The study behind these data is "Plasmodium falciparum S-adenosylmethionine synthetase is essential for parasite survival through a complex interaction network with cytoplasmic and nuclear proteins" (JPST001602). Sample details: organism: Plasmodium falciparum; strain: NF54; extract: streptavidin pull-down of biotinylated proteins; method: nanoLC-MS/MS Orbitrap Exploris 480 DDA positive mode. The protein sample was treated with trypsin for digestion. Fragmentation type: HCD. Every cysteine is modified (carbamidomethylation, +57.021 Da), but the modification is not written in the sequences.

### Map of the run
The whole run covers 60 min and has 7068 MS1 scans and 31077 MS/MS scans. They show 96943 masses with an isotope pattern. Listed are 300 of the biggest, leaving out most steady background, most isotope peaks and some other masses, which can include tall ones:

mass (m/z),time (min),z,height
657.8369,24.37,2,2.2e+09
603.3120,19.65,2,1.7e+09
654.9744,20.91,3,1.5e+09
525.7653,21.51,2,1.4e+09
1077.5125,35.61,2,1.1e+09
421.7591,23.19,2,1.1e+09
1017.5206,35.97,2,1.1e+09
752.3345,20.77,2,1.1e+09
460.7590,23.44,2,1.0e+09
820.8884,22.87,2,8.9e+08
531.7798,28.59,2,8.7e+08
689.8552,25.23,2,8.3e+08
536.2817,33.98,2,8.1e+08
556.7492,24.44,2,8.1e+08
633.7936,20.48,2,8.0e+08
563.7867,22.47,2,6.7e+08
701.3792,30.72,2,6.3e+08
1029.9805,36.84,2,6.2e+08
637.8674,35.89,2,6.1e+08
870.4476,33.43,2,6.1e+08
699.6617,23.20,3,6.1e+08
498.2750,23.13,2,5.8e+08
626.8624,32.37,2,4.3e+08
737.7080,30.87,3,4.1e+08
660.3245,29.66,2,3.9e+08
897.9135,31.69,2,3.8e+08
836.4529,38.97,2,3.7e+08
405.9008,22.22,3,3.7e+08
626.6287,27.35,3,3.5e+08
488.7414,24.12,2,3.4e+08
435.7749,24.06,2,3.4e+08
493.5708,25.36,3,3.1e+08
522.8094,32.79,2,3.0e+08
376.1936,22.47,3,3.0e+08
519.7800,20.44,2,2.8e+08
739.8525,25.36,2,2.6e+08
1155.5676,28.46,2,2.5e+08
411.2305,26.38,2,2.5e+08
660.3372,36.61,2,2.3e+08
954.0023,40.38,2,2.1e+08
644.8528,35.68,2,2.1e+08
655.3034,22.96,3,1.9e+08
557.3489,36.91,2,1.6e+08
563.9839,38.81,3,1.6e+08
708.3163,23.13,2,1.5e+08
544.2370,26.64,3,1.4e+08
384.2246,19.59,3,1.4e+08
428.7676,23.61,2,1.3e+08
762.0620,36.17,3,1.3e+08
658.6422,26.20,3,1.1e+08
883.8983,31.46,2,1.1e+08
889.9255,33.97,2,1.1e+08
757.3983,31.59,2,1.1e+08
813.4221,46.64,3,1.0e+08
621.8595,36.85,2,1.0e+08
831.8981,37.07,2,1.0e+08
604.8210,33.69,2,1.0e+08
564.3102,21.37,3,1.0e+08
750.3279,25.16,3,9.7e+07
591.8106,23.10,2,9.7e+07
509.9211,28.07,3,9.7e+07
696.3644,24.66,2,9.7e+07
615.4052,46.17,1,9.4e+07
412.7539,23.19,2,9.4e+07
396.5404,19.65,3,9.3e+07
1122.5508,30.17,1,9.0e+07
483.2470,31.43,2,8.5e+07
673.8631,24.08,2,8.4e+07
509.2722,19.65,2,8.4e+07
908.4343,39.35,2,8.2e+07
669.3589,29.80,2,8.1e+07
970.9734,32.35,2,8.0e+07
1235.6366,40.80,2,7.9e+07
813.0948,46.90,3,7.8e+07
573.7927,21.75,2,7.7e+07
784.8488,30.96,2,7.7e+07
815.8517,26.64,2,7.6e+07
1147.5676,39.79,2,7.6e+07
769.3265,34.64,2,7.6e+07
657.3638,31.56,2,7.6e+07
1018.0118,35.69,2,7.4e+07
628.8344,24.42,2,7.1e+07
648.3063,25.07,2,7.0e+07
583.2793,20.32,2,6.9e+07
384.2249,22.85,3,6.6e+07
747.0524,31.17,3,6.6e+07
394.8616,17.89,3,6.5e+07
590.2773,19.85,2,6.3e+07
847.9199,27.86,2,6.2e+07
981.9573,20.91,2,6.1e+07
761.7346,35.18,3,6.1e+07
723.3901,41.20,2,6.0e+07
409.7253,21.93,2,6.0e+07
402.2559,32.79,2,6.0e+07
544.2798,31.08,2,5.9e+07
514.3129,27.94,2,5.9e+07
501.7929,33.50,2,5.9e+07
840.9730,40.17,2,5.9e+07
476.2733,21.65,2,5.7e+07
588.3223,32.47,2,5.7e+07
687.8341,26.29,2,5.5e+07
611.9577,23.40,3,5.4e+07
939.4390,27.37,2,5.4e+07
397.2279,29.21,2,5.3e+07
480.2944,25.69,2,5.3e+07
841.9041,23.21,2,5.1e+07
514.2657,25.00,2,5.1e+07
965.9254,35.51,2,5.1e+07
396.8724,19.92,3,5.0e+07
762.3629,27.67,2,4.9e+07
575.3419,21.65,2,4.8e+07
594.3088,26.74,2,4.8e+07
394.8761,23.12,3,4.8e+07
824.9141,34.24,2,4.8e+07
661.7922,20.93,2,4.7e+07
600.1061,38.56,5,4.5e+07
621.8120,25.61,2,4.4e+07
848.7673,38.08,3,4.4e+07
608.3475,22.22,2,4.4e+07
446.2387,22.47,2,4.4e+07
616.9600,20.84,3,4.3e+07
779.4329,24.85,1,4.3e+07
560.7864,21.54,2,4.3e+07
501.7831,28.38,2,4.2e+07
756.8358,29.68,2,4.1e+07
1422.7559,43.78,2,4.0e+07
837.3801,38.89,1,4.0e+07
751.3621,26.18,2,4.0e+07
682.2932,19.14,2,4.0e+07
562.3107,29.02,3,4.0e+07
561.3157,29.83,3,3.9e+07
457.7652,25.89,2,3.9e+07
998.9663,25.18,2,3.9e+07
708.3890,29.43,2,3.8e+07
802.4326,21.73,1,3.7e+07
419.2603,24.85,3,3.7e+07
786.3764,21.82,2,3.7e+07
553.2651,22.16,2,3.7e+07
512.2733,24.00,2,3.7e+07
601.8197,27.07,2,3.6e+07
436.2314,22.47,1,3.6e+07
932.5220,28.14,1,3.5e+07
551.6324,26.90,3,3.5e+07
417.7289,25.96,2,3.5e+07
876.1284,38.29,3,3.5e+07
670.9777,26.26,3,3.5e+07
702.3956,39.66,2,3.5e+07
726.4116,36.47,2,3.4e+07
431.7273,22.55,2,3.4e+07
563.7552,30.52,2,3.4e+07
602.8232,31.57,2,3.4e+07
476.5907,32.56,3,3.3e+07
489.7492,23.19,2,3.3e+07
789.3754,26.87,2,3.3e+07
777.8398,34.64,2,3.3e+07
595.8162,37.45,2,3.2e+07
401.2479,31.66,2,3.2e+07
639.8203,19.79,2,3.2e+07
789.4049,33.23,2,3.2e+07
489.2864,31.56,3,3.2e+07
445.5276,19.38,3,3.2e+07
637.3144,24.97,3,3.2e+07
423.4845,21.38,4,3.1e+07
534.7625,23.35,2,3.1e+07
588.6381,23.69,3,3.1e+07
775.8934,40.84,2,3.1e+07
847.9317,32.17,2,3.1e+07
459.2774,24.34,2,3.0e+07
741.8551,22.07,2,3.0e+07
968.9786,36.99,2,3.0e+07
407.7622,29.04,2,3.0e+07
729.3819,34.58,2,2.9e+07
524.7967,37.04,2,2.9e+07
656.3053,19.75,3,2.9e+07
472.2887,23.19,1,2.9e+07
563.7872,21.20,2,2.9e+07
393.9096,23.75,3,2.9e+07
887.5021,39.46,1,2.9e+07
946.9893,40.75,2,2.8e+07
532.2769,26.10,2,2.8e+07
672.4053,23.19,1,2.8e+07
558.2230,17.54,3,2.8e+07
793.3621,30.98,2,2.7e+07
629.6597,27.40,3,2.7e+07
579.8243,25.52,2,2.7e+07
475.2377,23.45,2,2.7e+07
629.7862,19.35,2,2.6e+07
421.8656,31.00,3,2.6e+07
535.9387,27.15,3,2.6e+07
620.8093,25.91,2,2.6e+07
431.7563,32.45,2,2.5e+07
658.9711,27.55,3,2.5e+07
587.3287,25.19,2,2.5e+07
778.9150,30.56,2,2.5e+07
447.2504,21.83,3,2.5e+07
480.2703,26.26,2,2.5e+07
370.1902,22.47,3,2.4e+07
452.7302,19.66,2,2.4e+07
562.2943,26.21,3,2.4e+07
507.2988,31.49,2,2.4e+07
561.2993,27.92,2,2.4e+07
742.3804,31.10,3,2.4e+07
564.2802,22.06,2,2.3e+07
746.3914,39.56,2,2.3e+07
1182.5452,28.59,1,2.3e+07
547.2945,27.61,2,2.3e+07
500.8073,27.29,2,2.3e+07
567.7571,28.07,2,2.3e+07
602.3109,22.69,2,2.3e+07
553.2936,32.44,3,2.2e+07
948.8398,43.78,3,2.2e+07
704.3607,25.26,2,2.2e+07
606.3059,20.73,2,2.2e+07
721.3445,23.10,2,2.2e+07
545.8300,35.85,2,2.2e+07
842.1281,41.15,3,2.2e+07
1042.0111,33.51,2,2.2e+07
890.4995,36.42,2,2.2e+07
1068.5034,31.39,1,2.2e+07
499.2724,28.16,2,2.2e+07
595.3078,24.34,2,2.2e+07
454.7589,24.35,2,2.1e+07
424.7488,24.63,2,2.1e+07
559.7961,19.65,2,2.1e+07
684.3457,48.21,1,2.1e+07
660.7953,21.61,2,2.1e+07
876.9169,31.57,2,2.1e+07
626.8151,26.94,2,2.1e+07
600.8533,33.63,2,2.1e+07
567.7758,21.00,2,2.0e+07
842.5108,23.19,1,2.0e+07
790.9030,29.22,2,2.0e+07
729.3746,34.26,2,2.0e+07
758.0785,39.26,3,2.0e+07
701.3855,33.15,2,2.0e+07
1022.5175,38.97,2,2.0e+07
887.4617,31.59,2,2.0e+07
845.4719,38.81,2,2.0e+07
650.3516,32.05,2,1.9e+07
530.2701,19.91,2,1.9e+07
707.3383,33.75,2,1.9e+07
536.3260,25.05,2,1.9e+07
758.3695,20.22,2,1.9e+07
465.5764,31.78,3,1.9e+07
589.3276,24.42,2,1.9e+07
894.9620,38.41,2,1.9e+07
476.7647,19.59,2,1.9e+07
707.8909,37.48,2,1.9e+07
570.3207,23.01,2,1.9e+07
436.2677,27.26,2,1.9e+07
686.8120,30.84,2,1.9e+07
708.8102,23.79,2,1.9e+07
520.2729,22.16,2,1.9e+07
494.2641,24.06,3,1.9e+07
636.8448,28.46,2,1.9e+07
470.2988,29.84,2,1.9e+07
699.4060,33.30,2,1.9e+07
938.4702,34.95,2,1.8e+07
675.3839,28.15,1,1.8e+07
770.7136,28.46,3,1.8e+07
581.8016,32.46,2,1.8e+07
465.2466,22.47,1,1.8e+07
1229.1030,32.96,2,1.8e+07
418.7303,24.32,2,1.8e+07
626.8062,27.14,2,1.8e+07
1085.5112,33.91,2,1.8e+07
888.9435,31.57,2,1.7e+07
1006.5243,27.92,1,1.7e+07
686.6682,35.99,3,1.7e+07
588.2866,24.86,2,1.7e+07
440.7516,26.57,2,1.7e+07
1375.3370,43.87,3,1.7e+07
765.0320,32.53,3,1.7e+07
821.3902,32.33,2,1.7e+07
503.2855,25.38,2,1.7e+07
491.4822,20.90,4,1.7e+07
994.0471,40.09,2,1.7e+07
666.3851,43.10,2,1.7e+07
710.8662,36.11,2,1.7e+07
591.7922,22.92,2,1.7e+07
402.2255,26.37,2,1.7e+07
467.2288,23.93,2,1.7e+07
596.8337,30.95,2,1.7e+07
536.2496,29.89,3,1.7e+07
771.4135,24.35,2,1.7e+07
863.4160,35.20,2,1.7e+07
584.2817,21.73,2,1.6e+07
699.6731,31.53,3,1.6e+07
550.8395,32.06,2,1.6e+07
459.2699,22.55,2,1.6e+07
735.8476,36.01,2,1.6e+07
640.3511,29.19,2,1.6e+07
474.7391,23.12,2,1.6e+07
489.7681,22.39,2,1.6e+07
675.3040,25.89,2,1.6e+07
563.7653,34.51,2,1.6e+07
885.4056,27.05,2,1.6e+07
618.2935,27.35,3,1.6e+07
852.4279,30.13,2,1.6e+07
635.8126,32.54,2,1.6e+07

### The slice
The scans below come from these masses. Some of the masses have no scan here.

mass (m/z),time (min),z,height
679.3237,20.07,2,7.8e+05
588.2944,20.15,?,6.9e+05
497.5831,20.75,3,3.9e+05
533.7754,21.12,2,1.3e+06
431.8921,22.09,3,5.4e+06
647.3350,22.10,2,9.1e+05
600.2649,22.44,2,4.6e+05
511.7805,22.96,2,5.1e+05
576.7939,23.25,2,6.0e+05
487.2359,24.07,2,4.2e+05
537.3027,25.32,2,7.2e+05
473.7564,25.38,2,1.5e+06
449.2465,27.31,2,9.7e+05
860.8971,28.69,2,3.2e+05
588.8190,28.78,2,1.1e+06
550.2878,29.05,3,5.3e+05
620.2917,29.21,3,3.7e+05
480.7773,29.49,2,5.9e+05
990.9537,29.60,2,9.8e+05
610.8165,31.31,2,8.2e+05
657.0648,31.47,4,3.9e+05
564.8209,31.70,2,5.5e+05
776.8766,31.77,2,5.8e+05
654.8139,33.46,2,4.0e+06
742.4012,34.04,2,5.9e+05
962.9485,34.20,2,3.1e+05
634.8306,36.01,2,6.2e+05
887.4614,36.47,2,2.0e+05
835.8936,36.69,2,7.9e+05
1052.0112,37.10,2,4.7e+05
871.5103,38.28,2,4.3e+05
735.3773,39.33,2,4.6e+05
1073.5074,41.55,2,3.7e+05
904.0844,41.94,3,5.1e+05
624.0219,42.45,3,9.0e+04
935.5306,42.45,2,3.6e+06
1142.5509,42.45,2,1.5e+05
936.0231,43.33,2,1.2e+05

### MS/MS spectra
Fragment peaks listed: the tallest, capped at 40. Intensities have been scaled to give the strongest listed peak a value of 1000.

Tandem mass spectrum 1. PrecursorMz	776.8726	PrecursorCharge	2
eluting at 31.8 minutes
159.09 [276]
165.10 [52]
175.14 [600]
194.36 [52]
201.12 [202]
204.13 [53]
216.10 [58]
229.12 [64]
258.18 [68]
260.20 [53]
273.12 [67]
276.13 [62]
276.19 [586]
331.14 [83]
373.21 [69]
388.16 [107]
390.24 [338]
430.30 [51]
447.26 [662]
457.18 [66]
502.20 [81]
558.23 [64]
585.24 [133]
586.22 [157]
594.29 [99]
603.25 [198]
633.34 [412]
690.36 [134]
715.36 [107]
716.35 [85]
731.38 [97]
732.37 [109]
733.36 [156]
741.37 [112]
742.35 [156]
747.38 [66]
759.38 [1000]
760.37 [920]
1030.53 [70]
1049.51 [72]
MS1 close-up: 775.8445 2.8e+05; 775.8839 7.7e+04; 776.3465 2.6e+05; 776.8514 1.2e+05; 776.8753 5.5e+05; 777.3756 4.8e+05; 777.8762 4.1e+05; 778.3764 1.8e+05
ID: DIFQNNNIFNEGK [90%]
Peak annotations: 201.12 [a2]; 690.36 [y6-NH3]; 594.29 [y5]; 1049.51 [y9]; 229.12 [b2]; 204.13 [y2]

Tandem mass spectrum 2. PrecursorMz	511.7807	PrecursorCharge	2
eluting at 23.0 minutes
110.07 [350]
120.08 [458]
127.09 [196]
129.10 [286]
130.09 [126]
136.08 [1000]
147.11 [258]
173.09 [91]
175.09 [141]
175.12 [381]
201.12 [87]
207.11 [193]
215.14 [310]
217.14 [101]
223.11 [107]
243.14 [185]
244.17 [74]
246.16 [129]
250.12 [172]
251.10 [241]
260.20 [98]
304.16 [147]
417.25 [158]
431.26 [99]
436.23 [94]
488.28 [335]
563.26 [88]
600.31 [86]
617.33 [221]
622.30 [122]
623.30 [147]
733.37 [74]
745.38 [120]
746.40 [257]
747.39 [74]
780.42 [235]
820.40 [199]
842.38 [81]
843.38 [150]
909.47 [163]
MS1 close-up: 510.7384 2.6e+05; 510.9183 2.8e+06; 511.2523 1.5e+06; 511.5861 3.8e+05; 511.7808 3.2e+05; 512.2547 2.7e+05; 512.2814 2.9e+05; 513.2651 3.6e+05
ID: IESYVGNLK [99%]
Peak annotations: 136.08 [imm Y]; 215.14 [a2]; 129.10 [y1-H2O]; 147.11 [y1]; 780.42 [y7]; 243.14 [b2]; 909.47 [y8]; 130.09 [y1-NH3]; 431.26 [y4]; 260.20 [y2]

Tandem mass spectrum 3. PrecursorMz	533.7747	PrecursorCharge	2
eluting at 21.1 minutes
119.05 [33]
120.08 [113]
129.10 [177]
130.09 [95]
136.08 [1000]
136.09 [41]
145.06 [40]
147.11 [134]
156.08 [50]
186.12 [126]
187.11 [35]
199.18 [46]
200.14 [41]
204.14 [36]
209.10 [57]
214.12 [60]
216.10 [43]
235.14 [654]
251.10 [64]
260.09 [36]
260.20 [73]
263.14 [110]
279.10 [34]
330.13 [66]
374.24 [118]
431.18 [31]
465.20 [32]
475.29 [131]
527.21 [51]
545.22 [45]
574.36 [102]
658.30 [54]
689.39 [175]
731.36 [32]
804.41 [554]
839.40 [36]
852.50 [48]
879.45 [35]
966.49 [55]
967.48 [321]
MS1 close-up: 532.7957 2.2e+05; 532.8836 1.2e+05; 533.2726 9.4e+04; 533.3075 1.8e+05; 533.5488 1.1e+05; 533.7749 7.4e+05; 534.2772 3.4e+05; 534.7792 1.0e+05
ID: VYDDVTNIK [99%]
Peak annotations: 136.08 [imm Y]; 235.14 [a2]; 804.41 [y7]; 967.48 [y8]; 129.10 [y1-H2O]; 689.39 [y6]; 147.11 [y1]; 475.29 [y4]; 374.24 [y3]; 263.14 [b2]; 574.36 [y5]; 130.09 [y1-NH3]; 260.20 [y2]; 330.13 [int. DDV]; 251.10 [int. YD-CO]; 216.10 [int. TN]; 279.10 [int. YD]; 431.18 [int. DDVT]

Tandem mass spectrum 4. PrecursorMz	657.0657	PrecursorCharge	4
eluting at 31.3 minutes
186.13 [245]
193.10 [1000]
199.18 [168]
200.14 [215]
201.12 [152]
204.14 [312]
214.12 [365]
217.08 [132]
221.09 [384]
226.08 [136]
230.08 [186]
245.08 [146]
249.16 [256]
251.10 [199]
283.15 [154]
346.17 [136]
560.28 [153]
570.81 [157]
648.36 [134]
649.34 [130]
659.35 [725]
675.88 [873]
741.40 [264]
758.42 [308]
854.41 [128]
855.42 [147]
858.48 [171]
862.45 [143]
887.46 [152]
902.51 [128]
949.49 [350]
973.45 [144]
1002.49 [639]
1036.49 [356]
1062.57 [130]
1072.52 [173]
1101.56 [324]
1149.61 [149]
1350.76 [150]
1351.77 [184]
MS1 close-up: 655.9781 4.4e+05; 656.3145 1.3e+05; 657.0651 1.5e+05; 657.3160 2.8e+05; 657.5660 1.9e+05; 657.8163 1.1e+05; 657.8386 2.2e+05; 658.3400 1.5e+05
ID: GYATDETENYMPLTHHYATLLGK [90%]
Peak annotations: 193.10 [a2]; 675.88 [y12^2]; 221.09 [b2]; 204.14 [y2]; 741.40 [y13^2]; 186.13 [y2-H2O]; 1351.77 [y12+i]; 570.81 [y10^2]; 1350.76 [y12]; 902.51 [y8]

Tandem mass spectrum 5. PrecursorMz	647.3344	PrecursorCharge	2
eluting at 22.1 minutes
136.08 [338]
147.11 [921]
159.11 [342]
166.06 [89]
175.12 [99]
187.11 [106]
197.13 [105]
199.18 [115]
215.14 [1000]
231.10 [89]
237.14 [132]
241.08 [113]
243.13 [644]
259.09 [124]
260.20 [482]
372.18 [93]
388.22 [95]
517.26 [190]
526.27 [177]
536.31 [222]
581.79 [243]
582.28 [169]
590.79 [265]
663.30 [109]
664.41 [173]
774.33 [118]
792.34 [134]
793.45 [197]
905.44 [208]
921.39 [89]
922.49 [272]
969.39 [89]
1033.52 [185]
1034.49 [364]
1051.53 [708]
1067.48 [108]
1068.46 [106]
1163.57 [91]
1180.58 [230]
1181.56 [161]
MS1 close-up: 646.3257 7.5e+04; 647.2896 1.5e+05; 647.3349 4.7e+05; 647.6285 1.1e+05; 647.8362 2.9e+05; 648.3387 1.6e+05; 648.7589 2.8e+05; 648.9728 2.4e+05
ID: LEEEEKFEIK [99%]
Peak annotations: 215.14 [a2]; 147.11 [y1]; 1051.53 [y8]; 243.13 [b2]; 260.20 [y2]; 922.49 [y7]; 590.79 [y9^2]; 581.79 [y9-H2O^2]; 1180.58 [y9]; 536.31 [y4]; 905.44 [b7]; 793.45 [y6]; 517.26 [y8-H2O^2]; 1033.52 [y8-H2O]; 526.27 [y8^2]; 664.41 [y5]; 582.28 [y9-NH3^2]; 259.09 [int. EE]; 241.08 [int. EE-H2O]; 388.22 [y6-H2O^2]; 372.18 [b3]; 231.10 [int. EE-CO]

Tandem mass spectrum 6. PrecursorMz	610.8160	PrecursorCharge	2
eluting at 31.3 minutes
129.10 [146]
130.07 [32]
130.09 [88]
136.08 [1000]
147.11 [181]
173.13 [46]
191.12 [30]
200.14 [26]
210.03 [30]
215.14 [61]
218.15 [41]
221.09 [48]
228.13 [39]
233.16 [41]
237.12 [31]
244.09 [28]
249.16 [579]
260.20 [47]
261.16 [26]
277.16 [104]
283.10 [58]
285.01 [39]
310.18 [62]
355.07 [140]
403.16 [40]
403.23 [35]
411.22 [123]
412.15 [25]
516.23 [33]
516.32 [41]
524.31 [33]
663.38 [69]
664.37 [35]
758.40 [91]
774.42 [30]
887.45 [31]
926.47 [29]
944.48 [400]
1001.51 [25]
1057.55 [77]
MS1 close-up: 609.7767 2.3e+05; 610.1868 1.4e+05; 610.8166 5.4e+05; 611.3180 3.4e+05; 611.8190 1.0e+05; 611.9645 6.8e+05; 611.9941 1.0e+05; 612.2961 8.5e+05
ID: YLGEFSITYK [99%]
Peak annotations: 136.08 [imm Y]; 249.16 [a2]; 944.48 [y8]; 147.11 [y1]; 129.10 [y1-H2O]; 411.22 [y3]; 277.16 [b2]; 758.40 [y6]; 130.09 [y1-NH3]; 1057.55 [y9]; 310.18 [y2]; 215.14 [int. IT]; 524.31 [y4]; 887.45 [y7]; 926.47 [y8-H2O]

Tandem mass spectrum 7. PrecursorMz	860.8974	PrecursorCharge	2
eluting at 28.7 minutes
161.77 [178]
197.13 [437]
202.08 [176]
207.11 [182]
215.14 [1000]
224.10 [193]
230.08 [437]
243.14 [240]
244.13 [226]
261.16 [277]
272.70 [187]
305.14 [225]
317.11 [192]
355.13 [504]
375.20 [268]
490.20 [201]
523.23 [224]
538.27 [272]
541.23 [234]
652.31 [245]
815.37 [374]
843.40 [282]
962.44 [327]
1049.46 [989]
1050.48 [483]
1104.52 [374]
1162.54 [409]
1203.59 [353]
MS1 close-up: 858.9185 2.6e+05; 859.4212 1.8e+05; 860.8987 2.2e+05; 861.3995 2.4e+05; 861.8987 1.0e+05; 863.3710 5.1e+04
ID: EINDSLSFYNYNNK [99%]
Peak annotations: 215.14 [a2]; 1049.46 [y8]; 230.08 [int. ND]; 1162.54 [y9]; 815.37 [y6]; 962.44 [y7]; 261.16 [y2]; 538.27 [y4]; 375.20 [y3]; 652.31 [y5]; 243.14 [b2]; 541.23 [b5-H2O]; 244.13 [y2-NH3]; 317.11 [int. NDS]; 202.08 [int. ND-CO]

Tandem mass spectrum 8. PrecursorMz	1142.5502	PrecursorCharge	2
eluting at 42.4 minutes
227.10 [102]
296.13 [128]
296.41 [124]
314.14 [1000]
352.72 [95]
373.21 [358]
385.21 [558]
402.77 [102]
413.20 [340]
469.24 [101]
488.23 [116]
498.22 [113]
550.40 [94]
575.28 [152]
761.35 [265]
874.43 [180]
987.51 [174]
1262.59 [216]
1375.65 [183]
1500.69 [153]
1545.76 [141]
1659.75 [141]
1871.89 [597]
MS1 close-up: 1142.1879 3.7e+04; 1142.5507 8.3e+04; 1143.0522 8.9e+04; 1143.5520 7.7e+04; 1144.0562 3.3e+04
ID: PTDVPDNGLLCDLLWSDPEK [99%]
Peak annotations: 314.14 [b3]; 1871.89 [y16]; 385.21 [a4]; 373.21 [y3]; 413.20 [b4]; 761.35 [y6]; 1262.59 [y10]; 1375.65 [y11]; 874.43 [y7]; 987.51 [y8]; 575.28 [y5]; 1545.76 [y13]; 296.13 [b3-H2O]; 488.23 [y4]; 227.10 [int. PE]

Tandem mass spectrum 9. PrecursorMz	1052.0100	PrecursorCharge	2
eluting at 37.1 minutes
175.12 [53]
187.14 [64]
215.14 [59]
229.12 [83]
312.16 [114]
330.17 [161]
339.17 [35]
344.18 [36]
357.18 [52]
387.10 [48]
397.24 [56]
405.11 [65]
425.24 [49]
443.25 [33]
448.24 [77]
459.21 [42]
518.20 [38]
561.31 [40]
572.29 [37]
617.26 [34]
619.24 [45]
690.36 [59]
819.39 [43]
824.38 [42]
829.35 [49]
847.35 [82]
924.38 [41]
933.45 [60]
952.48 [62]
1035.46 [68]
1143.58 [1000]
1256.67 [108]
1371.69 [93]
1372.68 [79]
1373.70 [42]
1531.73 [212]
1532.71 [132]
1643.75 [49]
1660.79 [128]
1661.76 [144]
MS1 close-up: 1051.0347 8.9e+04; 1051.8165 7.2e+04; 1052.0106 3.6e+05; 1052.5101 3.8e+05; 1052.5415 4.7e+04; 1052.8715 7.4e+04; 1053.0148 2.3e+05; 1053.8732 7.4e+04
ID: LDTIECDIPINEELSWR [99%]
Peak annotations: 1143.58 [y9]; 1531.73 [y12]; 330.17 [b3]; 1660.79 [y13]; 312.16 [b3-H2O]; 1256.67 [y10]; 1371.69 [y11]; 229.12 [b2]; 847.35 [b7]; 448.24 [y3]; 405.11 [int. ECD]; 187.14 [int. TI-CO]; 933.45 [y7]; 690.36 [y5]; 215.14 [int. TI]; 175.12 [y1]; 357.18 [int. INE]; 829.35 [b7-H2O]; 1643.75 [y13-NH3]; 425.24 [b4-H2O]; 387.10 [int. ECD-H2O]; 819.39 [y6]; 459.21 [int. DTIE]; 561.31 [y4]; 518.20 [int. IECD]; 572.29 [b5]; 339.17 [int. INE-H2O]; 443.25 [b4]

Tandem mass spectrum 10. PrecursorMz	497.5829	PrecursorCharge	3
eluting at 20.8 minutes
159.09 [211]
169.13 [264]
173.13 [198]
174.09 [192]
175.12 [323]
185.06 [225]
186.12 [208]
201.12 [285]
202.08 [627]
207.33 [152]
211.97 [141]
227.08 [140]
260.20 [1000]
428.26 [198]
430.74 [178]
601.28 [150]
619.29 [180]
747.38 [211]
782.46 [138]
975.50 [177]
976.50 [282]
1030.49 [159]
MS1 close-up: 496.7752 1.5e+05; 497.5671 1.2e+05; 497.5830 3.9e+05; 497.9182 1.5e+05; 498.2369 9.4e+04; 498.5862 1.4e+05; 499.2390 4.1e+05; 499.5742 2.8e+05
ID: SNNSIDLKDEDIK [99%]
Peak annotations: 260.20 [y2]; 202.08 [b2]; 201.12 [int. SI]; 185.06 [b2-NH3]; 747.38 [y6]; 173.13 [int. SI-CO]; 174.09 [a2]; 619.29 [y5]; 430.74 [y7^2]; 975.50 [y8]; 601.28 [y5-H2O]

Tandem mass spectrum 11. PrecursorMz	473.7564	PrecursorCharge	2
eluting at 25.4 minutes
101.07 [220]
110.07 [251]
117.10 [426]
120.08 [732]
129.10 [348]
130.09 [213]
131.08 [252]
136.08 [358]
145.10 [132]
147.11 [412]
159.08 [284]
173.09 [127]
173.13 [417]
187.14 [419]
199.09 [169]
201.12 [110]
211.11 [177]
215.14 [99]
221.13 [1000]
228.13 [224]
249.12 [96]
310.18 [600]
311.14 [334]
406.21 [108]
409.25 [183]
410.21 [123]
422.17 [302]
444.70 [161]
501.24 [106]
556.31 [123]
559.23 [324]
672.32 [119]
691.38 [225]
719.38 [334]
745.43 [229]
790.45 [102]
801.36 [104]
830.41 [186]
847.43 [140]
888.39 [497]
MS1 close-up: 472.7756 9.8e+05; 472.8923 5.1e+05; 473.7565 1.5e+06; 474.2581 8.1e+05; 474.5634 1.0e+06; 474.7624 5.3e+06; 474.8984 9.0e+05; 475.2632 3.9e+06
ID: VQYFVYK [99%]
Peak annotations: 120.08 [imm F]; 310.18 [y2]; 147.11 [y1]; 136.08 [imm Y]; 129.10 [y1-H2O]; 719.38 [y5]; 228.13 [b2]; 101.07 [imm Q]; 130.09 [y1-NH3]; 830.41 [y6-NH3]; 409.25 [y3]; 211.11 [b2-NH3]; 847.43 [y6]; 556.31 [y4]; 410.21 [int. YFV]

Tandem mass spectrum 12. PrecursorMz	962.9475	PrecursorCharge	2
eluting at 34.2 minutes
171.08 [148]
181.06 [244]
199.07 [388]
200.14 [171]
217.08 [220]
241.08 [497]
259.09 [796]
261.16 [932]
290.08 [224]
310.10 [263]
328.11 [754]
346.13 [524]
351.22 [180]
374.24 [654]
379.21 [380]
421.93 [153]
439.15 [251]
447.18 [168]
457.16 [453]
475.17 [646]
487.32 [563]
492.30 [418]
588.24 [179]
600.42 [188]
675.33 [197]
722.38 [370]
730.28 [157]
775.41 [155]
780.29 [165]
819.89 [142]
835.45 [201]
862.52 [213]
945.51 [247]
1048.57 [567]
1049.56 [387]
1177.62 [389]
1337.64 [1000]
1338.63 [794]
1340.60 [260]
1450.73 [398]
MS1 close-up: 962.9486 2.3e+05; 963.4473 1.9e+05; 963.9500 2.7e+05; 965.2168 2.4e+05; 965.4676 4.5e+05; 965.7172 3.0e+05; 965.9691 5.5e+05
ID: ESEEICEGEDFLLINK [99%]
Peak annotations: 1337.64 [y11]; 261.16 [y2]; 259.09 [int. EE]; 328.11 [b3-H2O]; 374.24 [y3]; 475.17 [b4]; 1048.57 [y9]; 487.32 [y4]; 346.13 [b3]; 241.08 [int. EE-H2O]; 457.16 [b4-H2O]; 1450.73 [y12]; 1177.62 [y10]; 199.07 [b2-H2O]; 290.08 [int. CE]; 217.08 [b2]; 862.52 [y7]; 600.42 [y5]; 588.24 [b5]; 447.18 [a4]; 730.28 [b6-H2O]

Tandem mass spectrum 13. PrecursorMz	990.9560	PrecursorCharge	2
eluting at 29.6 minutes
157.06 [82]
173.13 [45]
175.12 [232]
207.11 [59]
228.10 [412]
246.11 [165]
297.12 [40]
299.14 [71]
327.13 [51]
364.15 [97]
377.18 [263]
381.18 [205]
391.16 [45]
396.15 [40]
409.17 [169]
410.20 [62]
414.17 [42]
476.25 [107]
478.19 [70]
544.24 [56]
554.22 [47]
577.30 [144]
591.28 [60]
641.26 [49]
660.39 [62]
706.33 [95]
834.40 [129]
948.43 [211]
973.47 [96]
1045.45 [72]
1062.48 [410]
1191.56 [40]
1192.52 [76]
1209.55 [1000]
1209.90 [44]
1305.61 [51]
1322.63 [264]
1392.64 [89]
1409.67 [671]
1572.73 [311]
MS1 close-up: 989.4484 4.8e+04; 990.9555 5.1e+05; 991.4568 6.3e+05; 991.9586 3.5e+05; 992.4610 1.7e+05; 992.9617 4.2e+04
ID: SSAYYSIFNNQETVSDR [99%]
Peak annotations: 1209.55 [y10]; 1409.67 [y12]; 228.10 [b3-H2O]; 1062.48 [y9]; 1572.73 [y13]; 1322.63 [y11]; 377.18 [y3]; 175.12 [y1]; 948.43 [y8]; 381.18 [a4]; 409.17 [b4]; 246.11 [b3]; 577.30 [y5]; 834.40 [y7]; 476.25 [y4]; 706.33 [y6]; 1392.64 [y12-NH3]; 157.06 [b2-H2O]; 1192.52 [y10-NH3]; 1045.45 [y9-NH3]; 299.14 [int. YY-CO]; 1305.61 [y11-NH3]; 327.13 [int. YY]; 641.26 [b6-H2O]; 554.22 [b5-H2O]; 391.16 [b4-H2O]; 414.17 [int. YYS]

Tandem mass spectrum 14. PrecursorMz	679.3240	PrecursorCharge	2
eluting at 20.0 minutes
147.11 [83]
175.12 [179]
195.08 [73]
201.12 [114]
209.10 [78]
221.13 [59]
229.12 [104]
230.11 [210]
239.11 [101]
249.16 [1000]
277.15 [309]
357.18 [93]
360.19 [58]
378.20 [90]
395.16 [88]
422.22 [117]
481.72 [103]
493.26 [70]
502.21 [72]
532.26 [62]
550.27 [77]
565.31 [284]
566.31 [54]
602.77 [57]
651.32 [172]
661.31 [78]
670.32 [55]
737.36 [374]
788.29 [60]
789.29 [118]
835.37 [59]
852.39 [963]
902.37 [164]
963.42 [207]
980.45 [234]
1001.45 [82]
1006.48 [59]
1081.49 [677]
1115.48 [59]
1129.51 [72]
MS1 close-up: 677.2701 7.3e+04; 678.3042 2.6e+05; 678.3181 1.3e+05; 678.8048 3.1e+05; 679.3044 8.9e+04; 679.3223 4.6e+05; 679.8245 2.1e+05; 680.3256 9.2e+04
ID: YITQN[Deamidated]GDYQVR [99%]
Peak annotations: 249.16 [a2]; 852.39 [y7]; 1081.49 [y9]; 737.36 [y6]; 277.15 [b2]; 565.31 [y4]; 980.45 [y8]; 230.11 [int. TQ]; 963.42 [y8-NH3]; 175.12 [y1]; 481.72 [y8-H2O^2]; 378.20 [b3]; 835.37 [y7-NH3]; 360.19 [b3-H2O]; 670.32 [precursor-H2O^2]

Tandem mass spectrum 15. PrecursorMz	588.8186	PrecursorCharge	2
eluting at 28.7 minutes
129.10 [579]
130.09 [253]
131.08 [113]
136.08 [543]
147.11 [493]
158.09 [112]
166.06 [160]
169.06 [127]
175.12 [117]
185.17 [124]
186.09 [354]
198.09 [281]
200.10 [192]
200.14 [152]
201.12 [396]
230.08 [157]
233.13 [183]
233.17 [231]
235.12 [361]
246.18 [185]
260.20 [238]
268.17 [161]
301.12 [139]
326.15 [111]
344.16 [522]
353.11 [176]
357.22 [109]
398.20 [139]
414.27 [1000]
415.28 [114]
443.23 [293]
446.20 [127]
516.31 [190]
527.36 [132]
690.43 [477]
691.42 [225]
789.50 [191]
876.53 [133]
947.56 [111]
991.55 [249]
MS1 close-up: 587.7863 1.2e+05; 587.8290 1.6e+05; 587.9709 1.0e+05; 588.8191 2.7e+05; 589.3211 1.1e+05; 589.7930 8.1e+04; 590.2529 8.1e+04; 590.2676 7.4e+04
ID: ANDSVYLPGIK [99%]
Peak annotations: 414.27 [y4]; 129.10 [y1-H2O]; 136.08 [imm Y]; 147.11 [y1]; 690.43 [y6]; 186.09 [b2]; 130.09 [y1-NH3]; 991.55 [y9]; 260.20 [y2]; 789.50 [y7]; 268.17 [int. LPG]; 230.08 [int. ND]; 301.12 [b3]; 876.53 [y8]; 527.36 [y5]; 169.06 [b2-NH3]; 158.09 [a2]

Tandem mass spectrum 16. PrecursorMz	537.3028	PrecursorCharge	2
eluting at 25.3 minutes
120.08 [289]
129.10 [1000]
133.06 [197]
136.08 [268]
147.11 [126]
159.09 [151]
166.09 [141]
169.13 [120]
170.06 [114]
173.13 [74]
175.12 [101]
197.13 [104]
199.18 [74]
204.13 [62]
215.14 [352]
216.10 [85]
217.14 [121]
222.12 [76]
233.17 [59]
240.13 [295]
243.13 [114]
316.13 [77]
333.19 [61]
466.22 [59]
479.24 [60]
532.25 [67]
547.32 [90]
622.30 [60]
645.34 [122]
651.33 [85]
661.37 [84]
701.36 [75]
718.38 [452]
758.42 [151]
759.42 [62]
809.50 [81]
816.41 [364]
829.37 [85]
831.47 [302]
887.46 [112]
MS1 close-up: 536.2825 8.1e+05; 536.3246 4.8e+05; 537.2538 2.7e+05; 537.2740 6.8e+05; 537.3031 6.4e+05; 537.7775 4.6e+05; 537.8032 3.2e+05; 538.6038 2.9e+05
ID: ELLGNTLSAR [99%]
Peak annotations: 718.38 [y7]; 215.14 [a2]; 831.47 [y8]; 243.13 [b2]; 175.12 [y1]; 547.32 [y5]; 661.37 [y6]; 701.36 [y7-NH3]; 333.19 [y3]

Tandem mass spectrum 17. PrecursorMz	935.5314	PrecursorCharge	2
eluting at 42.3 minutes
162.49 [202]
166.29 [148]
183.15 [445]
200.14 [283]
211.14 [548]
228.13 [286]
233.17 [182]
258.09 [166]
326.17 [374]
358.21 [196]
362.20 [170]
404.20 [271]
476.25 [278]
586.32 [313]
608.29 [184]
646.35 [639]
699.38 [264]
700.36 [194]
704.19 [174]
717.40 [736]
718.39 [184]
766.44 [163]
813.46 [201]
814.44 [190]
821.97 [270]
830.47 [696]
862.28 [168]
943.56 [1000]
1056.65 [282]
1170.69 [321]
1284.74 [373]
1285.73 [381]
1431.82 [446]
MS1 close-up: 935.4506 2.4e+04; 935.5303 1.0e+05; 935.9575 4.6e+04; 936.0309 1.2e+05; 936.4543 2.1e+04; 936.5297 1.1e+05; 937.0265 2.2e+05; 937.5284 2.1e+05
ID: IDPLFNNIIIAGINSQK [98%]
Peak annotations: 943.56 [y9]; 717.40 [y7]; 830.47 [y8]; 646.35 [y6]; 211.14 [int. PL]; 1431.82 [y13]; 183.15 [int. PL-CO]; 1285.73 [y12+i]; 326.17 [b3]; 1284.74 [y12]; 1170.69 [y11]; 586.32 [b5]; 228.13 [int. NI]; 200.14 [int. NI-CO]; 1056.65 [y10]; 476.25 [y4]; 699.38 [y7-H2O]; 813.46 [y8-NH3]; 358.21 [int. PLF]; 700.36 [b6]; 362.20 [y3]

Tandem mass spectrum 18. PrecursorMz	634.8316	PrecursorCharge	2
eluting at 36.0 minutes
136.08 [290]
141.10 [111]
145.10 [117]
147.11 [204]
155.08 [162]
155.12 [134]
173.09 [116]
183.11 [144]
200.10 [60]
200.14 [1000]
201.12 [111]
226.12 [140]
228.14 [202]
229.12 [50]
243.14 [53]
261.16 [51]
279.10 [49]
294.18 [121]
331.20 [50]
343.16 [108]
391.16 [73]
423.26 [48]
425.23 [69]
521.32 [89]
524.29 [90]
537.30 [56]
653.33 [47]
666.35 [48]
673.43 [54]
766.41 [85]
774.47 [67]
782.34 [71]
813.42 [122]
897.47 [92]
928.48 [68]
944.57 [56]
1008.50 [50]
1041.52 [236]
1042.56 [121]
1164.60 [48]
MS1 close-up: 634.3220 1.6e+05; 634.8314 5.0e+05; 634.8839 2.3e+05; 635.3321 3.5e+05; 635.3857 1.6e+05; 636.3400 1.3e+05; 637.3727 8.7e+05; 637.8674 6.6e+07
ID: NIDIFENYIK [99%]
Peak annotations: 200.14 [a2]; 136.08 [imm Y]; 1041.52 [y8]; 147.11 [y1]; 228.14 [b2]; 813.42 [y6]; 201.12 [int. ID-CO]; 343.16 [b3]; 391.16 [int. FEN]; 537.30 [y4]; 261.16 [int. IF]; 229.12 [int. ID]; 423.26 [y3]; 666.35 [y5]

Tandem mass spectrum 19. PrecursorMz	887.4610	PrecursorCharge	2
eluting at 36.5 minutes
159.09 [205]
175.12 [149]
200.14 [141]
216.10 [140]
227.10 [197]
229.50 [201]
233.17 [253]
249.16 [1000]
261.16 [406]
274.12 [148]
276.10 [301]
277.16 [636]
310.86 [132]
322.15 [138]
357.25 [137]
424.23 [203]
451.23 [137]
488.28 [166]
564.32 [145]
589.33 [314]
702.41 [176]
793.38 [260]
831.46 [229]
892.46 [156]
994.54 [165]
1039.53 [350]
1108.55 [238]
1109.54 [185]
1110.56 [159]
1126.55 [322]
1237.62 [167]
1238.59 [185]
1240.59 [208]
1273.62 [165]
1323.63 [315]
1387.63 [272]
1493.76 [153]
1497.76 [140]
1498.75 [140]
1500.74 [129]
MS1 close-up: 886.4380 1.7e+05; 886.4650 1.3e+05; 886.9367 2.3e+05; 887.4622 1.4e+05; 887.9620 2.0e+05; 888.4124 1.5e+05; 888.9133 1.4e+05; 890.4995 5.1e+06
ID: YIFLENYELTNINK [99%]
Peak annotations: 249.16 [a2]; 277.16 [b2]; 261.16 [y2]; 589.33 [y5]; 1108.55 [y9]; 831.46 [y7]; 424.23 [b3]; 702.41 [y6]; 1237.62 [y10]; 488.28 [y4]; 994.54 [y8]; 216.10 [int. TN]; 1497.76 [y12]

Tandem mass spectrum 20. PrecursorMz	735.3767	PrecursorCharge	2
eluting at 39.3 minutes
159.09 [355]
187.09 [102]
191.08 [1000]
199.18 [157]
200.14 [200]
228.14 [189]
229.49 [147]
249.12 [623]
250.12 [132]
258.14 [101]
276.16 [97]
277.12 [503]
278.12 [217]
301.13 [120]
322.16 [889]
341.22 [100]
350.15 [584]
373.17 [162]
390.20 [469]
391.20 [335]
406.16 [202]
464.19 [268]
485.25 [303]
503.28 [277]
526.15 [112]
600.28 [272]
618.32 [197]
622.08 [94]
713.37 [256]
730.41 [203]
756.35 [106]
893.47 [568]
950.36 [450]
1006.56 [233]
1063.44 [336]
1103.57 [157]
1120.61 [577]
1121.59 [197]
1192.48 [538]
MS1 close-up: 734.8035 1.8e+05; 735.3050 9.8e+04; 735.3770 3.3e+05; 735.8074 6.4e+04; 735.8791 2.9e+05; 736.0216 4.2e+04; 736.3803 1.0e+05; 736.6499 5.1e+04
ID: YWNIYNLINEK [99%]
Peak annotations: 322.16 [a2]; 350.15 [b2]; 1120.61 [y9]; 893.47 [y7]; 390.20 [y3]; 159.09 [imm W]; 391.20 [int. NIY]; 503.28 [y4]; 464.19 [b3]; 1006.56 [y8]; 730.41 [y6]; 200.14 [int. NI-CO]; 228.14 [int. NI]; 373.17 [y3-NH3]; 1103.57 [y9-NH3]; 301.13 [int. WN]; 258.14 [y2-H2O]; 341.22 [int. NLI]; 276.16 [y2]

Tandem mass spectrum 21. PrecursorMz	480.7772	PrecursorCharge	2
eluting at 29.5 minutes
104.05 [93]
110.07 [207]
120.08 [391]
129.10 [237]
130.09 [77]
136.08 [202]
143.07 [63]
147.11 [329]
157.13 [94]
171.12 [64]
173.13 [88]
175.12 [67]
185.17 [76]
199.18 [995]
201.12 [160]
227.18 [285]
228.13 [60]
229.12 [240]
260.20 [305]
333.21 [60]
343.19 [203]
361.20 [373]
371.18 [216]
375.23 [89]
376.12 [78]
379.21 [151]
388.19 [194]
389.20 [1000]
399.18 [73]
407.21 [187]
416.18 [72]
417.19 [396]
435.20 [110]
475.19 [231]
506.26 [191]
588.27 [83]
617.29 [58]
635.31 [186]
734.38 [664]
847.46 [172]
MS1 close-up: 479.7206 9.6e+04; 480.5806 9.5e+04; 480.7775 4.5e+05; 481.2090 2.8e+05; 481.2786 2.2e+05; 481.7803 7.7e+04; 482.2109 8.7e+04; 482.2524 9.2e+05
ID: IIVEMDIK [99%]
Peak annotations: 199.18 [a2]; 734.38 [y6]; 147.11 [y1]; 260.20 [y2]; 227.18 [b2]; 129.10 [y1-H2O]; 475.19 [int. VEMD]; 506.26 [y4]; 635.31 [y5]; 847.46 [y7]; 104.05 [imm M]; 375.23 [y3]; 376.12 [int. EMD]; 130.09 [y1-NH3]; 617.29 [y5-H2O]

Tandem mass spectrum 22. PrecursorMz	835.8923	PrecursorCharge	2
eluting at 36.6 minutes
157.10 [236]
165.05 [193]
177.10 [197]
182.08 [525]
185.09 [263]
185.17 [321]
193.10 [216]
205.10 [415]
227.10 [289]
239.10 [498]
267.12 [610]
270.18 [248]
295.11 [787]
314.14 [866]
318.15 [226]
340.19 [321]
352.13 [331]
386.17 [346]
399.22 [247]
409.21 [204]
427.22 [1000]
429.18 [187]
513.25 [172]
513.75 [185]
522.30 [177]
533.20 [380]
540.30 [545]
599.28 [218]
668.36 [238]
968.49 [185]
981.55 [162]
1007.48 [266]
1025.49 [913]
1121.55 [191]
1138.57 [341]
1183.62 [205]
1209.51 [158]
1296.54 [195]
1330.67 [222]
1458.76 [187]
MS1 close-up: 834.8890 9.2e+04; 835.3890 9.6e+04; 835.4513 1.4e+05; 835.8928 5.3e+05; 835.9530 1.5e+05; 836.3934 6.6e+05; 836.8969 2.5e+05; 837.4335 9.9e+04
ID: SPELIGAGDQGIM[Oxidation]FGY [99%]
Peak annotations: 427.22 [b4]; 1025.49 [b11]; 314.14 [b3]; 295.11 [int. M[Oxidation]F]; 267.12 [int. M[Oxidation]F-CO]; 540.30 [b5]; 182.08 [y1]; 239.10 [y2]; 205.10 [int. FG]; 533.20 [y4]; 386.17 [y3]; 1138.57 [b12]; 352.13 [int. M[Oxidation]FG]; 340.19 [int. PEL]; 227.10 [int. PE]; 1007.48 [b11-H2O]; 185.09 [b2]; 668.36 [b7]; 157.10 [a2]; 318.15 [int. GIM[Oxidation]]; 409.21 [b4-H2O]; 177.10 [int. FG-CO]; 1121.55 [b12-NH3]; 522.30 [b5-H2O]

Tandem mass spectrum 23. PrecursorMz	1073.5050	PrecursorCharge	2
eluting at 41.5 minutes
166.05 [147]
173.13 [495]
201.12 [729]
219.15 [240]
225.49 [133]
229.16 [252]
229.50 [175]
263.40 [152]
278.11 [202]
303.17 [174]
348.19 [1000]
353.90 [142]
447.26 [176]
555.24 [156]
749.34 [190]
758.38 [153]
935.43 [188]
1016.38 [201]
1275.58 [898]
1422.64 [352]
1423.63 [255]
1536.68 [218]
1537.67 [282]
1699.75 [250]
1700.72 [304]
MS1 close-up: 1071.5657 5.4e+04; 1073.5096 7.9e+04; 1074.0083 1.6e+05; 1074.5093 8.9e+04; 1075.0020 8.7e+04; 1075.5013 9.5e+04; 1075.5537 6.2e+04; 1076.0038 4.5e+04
ID: SIFVYNFPNEWMENDIK [99%]
Peak annotations: 348.19 [b3]; 1275.58 [y10]; 201.12 [b2]; 173.13 [a2]; 1422.64 [y11]; 1699.75 [y13]; 1536.68 [y12]; 278.11 [int. YN]; 935.43 [y7]; 447.26 [b4]

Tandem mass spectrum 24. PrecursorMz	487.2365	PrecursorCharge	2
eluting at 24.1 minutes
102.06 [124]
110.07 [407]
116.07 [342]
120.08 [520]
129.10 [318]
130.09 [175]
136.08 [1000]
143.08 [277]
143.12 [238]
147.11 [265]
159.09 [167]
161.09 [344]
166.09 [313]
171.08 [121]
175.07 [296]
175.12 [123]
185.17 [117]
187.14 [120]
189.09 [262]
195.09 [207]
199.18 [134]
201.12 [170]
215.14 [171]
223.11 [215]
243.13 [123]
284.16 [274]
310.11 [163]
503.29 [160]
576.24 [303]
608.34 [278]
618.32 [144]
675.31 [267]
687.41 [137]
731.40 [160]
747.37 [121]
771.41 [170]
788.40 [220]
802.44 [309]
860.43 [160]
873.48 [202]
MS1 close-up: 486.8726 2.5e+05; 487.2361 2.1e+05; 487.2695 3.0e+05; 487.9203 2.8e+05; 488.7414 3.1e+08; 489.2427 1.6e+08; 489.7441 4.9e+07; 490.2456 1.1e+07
ID: DSYFNSIK [90%]
Peak annotations: 136.08 [imm Y]; 120.08 [imm F]; 129.10 [y1-H2O]; 175.07 [a2]; 608.34 [y5]; 147.11 [y1]; 130.09 [y1-NH3]; 771.41 [y6]

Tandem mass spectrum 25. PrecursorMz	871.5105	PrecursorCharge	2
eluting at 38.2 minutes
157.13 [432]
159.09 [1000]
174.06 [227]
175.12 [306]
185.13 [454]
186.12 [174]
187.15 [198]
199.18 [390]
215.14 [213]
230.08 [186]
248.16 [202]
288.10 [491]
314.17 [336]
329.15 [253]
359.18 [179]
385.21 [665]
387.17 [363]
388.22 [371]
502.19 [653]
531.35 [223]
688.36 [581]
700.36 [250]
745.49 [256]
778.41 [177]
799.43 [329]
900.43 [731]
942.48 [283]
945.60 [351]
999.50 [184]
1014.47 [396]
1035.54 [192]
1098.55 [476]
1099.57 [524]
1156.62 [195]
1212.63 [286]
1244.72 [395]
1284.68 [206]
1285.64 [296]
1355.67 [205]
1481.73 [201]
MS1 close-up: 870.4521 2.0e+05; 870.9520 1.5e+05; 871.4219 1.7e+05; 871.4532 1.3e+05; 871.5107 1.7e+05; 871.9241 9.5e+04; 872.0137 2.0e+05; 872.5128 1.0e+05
ID: ALEAINNASITIGLITK [99%]
Peak annotations: 385.21 [b4]; 185.13 [b2]; 157.13 [a2]; 1244.72 [y12]; 945.60 [y9]; 314.17 [b3]; 745.49 [y7]; 531.35 [y5]; 248.16 [y2]

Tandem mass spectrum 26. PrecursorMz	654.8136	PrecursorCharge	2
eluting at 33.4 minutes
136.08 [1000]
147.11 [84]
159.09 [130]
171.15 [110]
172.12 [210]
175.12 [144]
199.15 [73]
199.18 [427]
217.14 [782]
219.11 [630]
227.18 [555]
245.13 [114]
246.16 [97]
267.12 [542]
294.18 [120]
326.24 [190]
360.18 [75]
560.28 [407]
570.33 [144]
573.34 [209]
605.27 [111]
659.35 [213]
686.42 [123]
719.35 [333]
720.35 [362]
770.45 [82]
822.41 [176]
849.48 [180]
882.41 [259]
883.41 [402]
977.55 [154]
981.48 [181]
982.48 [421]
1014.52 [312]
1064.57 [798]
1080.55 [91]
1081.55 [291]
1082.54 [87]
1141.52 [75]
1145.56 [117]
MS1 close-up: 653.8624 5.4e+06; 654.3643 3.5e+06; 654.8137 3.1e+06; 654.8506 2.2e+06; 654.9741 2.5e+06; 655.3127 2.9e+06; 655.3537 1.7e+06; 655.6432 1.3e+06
ID: YMDETVYLFK [99%]
Peak annotations: 136.08 [imm Y]; 267.12 [a2]; 1014.52 [y8]; 570.33 [y4]; 294.18 [y2]; 1145.56 [y9]; 147.11 [y1]; 770.45 [y6]
Probably mixed in: MISGAYLGEIVR/2 at m/z 654.85, with 175.12 [y1]; 245.13 [b2]; 573.34 [y5]; 686.42 [y6]; 849.48 [y7]; 977.55 [y9]; 1064.57 [y10]

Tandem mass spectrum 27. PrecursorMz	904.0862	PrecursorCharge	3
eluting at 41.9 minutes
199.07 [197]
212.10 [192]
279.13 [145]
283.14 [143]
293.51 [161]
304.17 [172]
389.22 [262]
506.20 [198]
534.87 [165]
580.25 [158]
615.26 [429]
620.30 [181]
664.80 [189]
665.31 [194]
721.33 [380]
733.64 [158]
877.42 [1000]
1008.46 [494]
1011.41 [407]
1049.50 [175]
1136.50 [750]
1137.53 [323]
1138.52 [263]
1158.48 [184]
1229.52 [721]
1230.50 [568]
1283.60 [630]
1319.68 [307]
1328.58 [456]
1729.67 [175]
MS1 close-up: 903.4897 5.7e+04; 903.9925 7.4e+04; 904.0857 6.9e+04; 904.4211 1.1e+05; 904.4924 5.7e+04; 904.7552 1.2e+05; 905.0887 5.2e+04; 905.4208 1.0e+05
ID: DVLDHSDDNFAVVFGAMGVNMETAR [90%]
Peak annotations: 877.42 [y8]; 1229.52 [b11]; 1283.60 [y12]; 1008.46 [y9]; 1328.58 [b12]; 615.26 [b11^2]; 1011.41 [b9]; 721.33 [y6]; 506.20 [b9^2]; 664.80 [b12^2]; 1158.48 [b10]; 304.17 [int. VFG]

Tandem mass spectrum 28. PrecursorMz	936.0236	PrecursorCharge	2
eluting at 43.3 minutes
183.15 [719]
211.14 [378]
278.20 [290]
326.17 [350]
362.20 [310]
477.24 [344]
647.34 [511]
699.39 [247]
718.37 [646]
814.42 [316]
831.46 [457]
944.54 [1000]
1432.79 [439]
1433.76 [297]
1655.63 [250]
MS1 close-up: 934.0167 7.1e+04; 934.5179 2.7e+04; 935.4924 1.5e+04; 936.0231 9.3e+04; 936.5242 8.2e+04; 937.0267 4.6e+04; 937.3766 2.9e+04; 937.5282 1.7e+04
Relative to scan 17, this peptide measures about 0.98 Da heavier. Recurring here: scan 17's b3 and y3. Shifted by that mass: scan 17's y4 to 477.24, y6 to 647.34, y7 to 718.37, y8 to 831.46, y9 to 944.54.
ID: IDPLFNNIIIAGIN[Deamidated]SQK [98%]
Peak annotations: 944.54 [y9]; 183.15 [int. PL-CO]; 718.37 [y7]; 647.34 [y6]; 831.46 [y8]; 1432.79 [y13]; 211.14 [int. PL]; 326.17 [b3]; 477.24 [y4]; 814.42 [b7]; 362.20 [y3]; 699.39 [int. PLFNNI]

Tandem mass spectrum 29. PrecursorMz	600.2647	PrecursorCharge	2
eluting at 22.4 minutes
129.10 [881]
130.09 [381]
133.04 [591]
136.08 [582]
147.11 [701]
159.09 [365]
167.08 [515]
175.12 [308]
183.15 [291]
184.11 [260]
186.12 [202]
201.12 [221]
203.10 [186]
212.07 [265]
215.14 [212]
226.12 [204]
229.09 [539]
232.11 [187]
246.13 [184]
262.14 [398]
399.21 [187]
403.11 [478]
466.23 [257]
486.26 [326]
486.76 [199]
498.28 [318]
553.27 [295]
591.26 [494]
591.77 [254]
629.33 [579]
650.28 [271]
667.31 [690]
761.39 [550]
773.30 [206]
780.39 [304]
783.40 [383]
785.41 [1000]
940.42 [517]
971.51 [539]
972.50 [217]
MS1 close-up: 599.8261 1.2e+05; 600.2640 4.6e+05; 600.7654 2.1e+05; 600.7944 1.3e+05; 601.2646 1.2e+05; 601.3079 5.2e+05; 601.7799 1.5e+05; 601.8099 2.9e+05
ID: QMCINSGFDK [99%]
Peak annotations: 129.10 [y1-H2O]; 147.11 [y1]; 667.31 [y6]; 133.04 [imm C(cam)]; 940.42 [y8]; 591.26 [precursor-H2O^2]; 403.11 [b3-NH3]; 262.14 [y2]; 130.09 [y1-NH3]; 780.39 [y7]; 553.27 [y5]; 650.28 [y6-NH3]; 466.23 [y4]; 773.30 [b7-H2O]; 232.11 [a2]

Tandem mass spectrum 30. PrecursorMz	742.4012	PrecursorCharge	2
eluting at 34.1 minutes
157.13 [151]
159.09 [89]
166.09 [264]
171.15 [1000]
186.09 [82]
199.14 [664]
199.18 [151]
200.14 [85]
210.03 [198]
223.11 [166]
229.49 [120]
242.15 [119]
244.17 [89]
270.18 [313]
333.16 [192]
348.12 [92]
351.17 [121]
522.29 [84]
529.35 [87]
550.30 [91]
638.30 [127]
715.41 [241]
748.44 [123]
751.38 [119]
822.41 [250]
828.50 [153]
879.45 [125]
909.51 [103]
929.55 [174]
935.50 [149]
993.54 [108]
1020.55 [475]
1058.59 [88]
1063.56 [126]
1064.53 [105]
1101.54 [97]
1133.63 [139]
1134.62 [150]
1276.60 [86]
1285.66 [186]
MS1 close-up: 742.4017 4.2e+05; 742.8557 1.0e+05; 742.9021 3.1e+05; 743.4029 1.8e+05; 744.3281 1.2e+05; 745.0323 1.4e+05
ID: VVAIDLHSGQIQGF [99%]
Peak annotations: 171.15 [a2]; 199.14 [b2]; 1020.55 [b10]; 270.18 [b3]; 166.09 [y1]; 333.16 [y3-H2O]; 1285.66 [y12]; 223.11 [y2]; 1133.63 [b11]; 748.44 [b7]; 351.17 [y3]; 242.15 [int. QI]; 1101.54 [y10]; 186.09 [int. GQ]

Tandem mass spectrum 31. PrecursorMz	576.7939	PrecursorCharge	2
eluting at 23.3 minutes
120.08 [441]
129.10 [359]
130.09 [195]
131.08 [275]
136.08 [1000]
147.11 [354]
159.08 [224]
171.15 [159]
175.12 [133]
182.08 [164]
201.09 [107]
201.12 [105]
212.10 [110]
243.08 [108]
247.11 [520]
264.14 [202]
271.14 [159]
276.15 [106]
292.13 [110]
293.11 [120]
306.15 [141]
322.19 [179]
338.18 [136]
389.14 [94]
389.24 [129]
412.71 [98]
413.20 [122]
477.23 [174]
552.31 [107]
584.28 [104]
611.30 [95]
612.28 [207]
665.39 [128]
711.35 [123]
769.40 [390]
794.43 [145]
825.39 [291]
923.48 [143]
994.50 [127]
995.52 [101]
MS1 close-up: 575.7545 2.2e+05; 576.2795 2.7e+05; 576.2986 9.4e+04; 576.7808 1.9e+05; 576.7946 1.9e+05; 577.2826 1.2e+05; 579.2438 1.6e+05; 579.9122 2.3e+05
ID: ASAEELYIEK [99%]
Peak annotations: 136.08 [imm Y]; 129.10 [y1-H2O]; 147.11 [y1]; 131.08 [a2]; 159.08 [b2]; 130.09 [y1-NH3]; 794.43 [y6]; 923.48 [y7]; 389.24 [y3]; 665.39 [y5]; 994.50 [y8]; 212.10 [b3-H2O]; 552.31 [y4]; 276.15 [y2]

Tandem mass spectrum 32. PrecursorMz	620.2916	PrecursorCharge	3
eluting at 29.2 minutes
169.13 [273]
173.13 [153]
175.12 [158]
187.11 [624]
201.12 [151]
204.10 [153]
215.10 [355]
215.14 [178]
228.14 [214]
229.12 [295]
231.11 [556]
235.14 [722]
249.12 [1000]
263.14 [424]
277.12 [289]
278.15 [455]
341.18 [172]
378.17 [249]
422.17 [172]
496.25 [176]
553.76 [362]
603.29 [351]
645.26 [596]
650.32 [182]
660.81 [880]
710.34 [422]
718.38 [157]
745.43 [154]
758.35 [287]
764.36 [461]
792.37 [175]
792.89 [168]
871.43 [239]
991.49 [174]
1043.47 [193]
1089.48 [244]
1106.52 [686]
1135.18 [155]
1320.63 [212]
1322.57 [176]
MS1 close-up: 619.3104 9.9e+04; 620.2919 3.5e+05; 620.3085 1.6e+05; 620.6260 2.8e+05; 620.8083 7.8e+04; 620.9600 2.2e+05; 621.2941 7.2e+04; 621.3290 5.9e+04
ID: EFYVDVDNLNKDEMK [99%]
Peak annotations: 249.12 [a2]; 660.81 [y11^2]; 235.14 [int. YV-CO]; 1106.52 [y9]; 187.11 [int. VD-CO]; 764.36 [y6]; 278.15 [y2]; 263.14 [int. YV]; 710.34 [y12^2]; 553.76 [y9^2]; 215.10 [int. VD]; 603.29 [y10^2]; 277.12 [b2]; 378.17 [int. YVD]; 1089.48 [y9-NH3]; 228.14 [int. NL]; 1320.63 [y11]; 650.32 [y5]; 496.25 [y8^2]; 991.49 [y8]; 422.17 [b3-H2O]; 204.10 [y3^2]

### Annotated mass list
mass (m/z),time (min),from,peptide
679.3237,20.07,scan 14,YITQN[Deamidated]GDYQVR
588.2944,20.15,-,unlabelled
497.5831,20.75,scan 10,SNNSIDLKDEDIK
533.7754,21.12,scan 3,VYDDVTNIK
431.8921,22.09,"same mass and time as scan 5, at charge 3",LEEEEKFEIK
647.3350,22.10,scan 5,LEEEEKFEIK
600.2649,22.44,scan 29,QMCINSGFDK
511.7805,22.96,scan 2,IESYVGNLK
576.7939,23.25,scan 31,ASAEELYIEK
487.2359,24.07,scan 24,DSYFNSIK
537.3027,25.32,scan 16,ELLGNTLSAR
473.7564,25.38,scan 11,VQYFVYK
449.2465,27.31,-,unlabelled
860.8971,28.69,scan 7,EINDSLSFYNYNNK
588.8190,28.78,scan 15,ANDSVYLPGIK
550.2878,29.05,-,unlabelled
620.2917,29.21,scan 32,EFYVDVDNLNKDEMK
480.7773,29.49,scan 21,IIVEMDIK
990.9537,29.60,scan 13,SSAYYSIFNNQETVSDR
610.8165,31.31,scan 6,YLGEFSITYK
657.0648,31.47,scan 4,GYATDETENYMPLTHHYATLLGK
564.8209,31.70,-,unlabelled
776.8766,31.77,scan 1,DIFQNNNIFNEGK
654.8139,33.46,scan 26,YMDETVYLFK
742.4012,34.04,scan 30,VVAIDLHSGQIQGF
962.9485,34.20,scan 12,ESEEICEGEDFLLINK
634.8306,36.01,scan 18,NIDIFENYIK
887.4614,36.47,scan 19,YIFLENYELTNINK
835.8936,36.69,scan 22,SPELIGAGDQGIM[Oxidation]FGY
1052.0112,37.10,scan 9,LDTIECDIPINEELSWR
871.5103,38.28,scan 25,ALEAINNASITIGLITK
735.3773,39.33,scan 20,YWNIYNLINEK
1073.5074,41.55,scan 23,SIFVYNFPNEWMENDIK
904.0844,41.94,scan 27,DVLDHSDDNFAVVFGAMGVNMETAR
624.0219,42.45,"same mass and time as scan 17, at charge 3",IDPLFNNIIIAGINSQK
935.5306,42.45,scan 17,IDPLFNNIIIAGINSQK
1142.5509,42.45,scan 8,PTDVPDNGLLCDLLWSDPEK
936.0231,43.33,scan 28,IDPLFNNIIIAGIN[Deamidated]SQK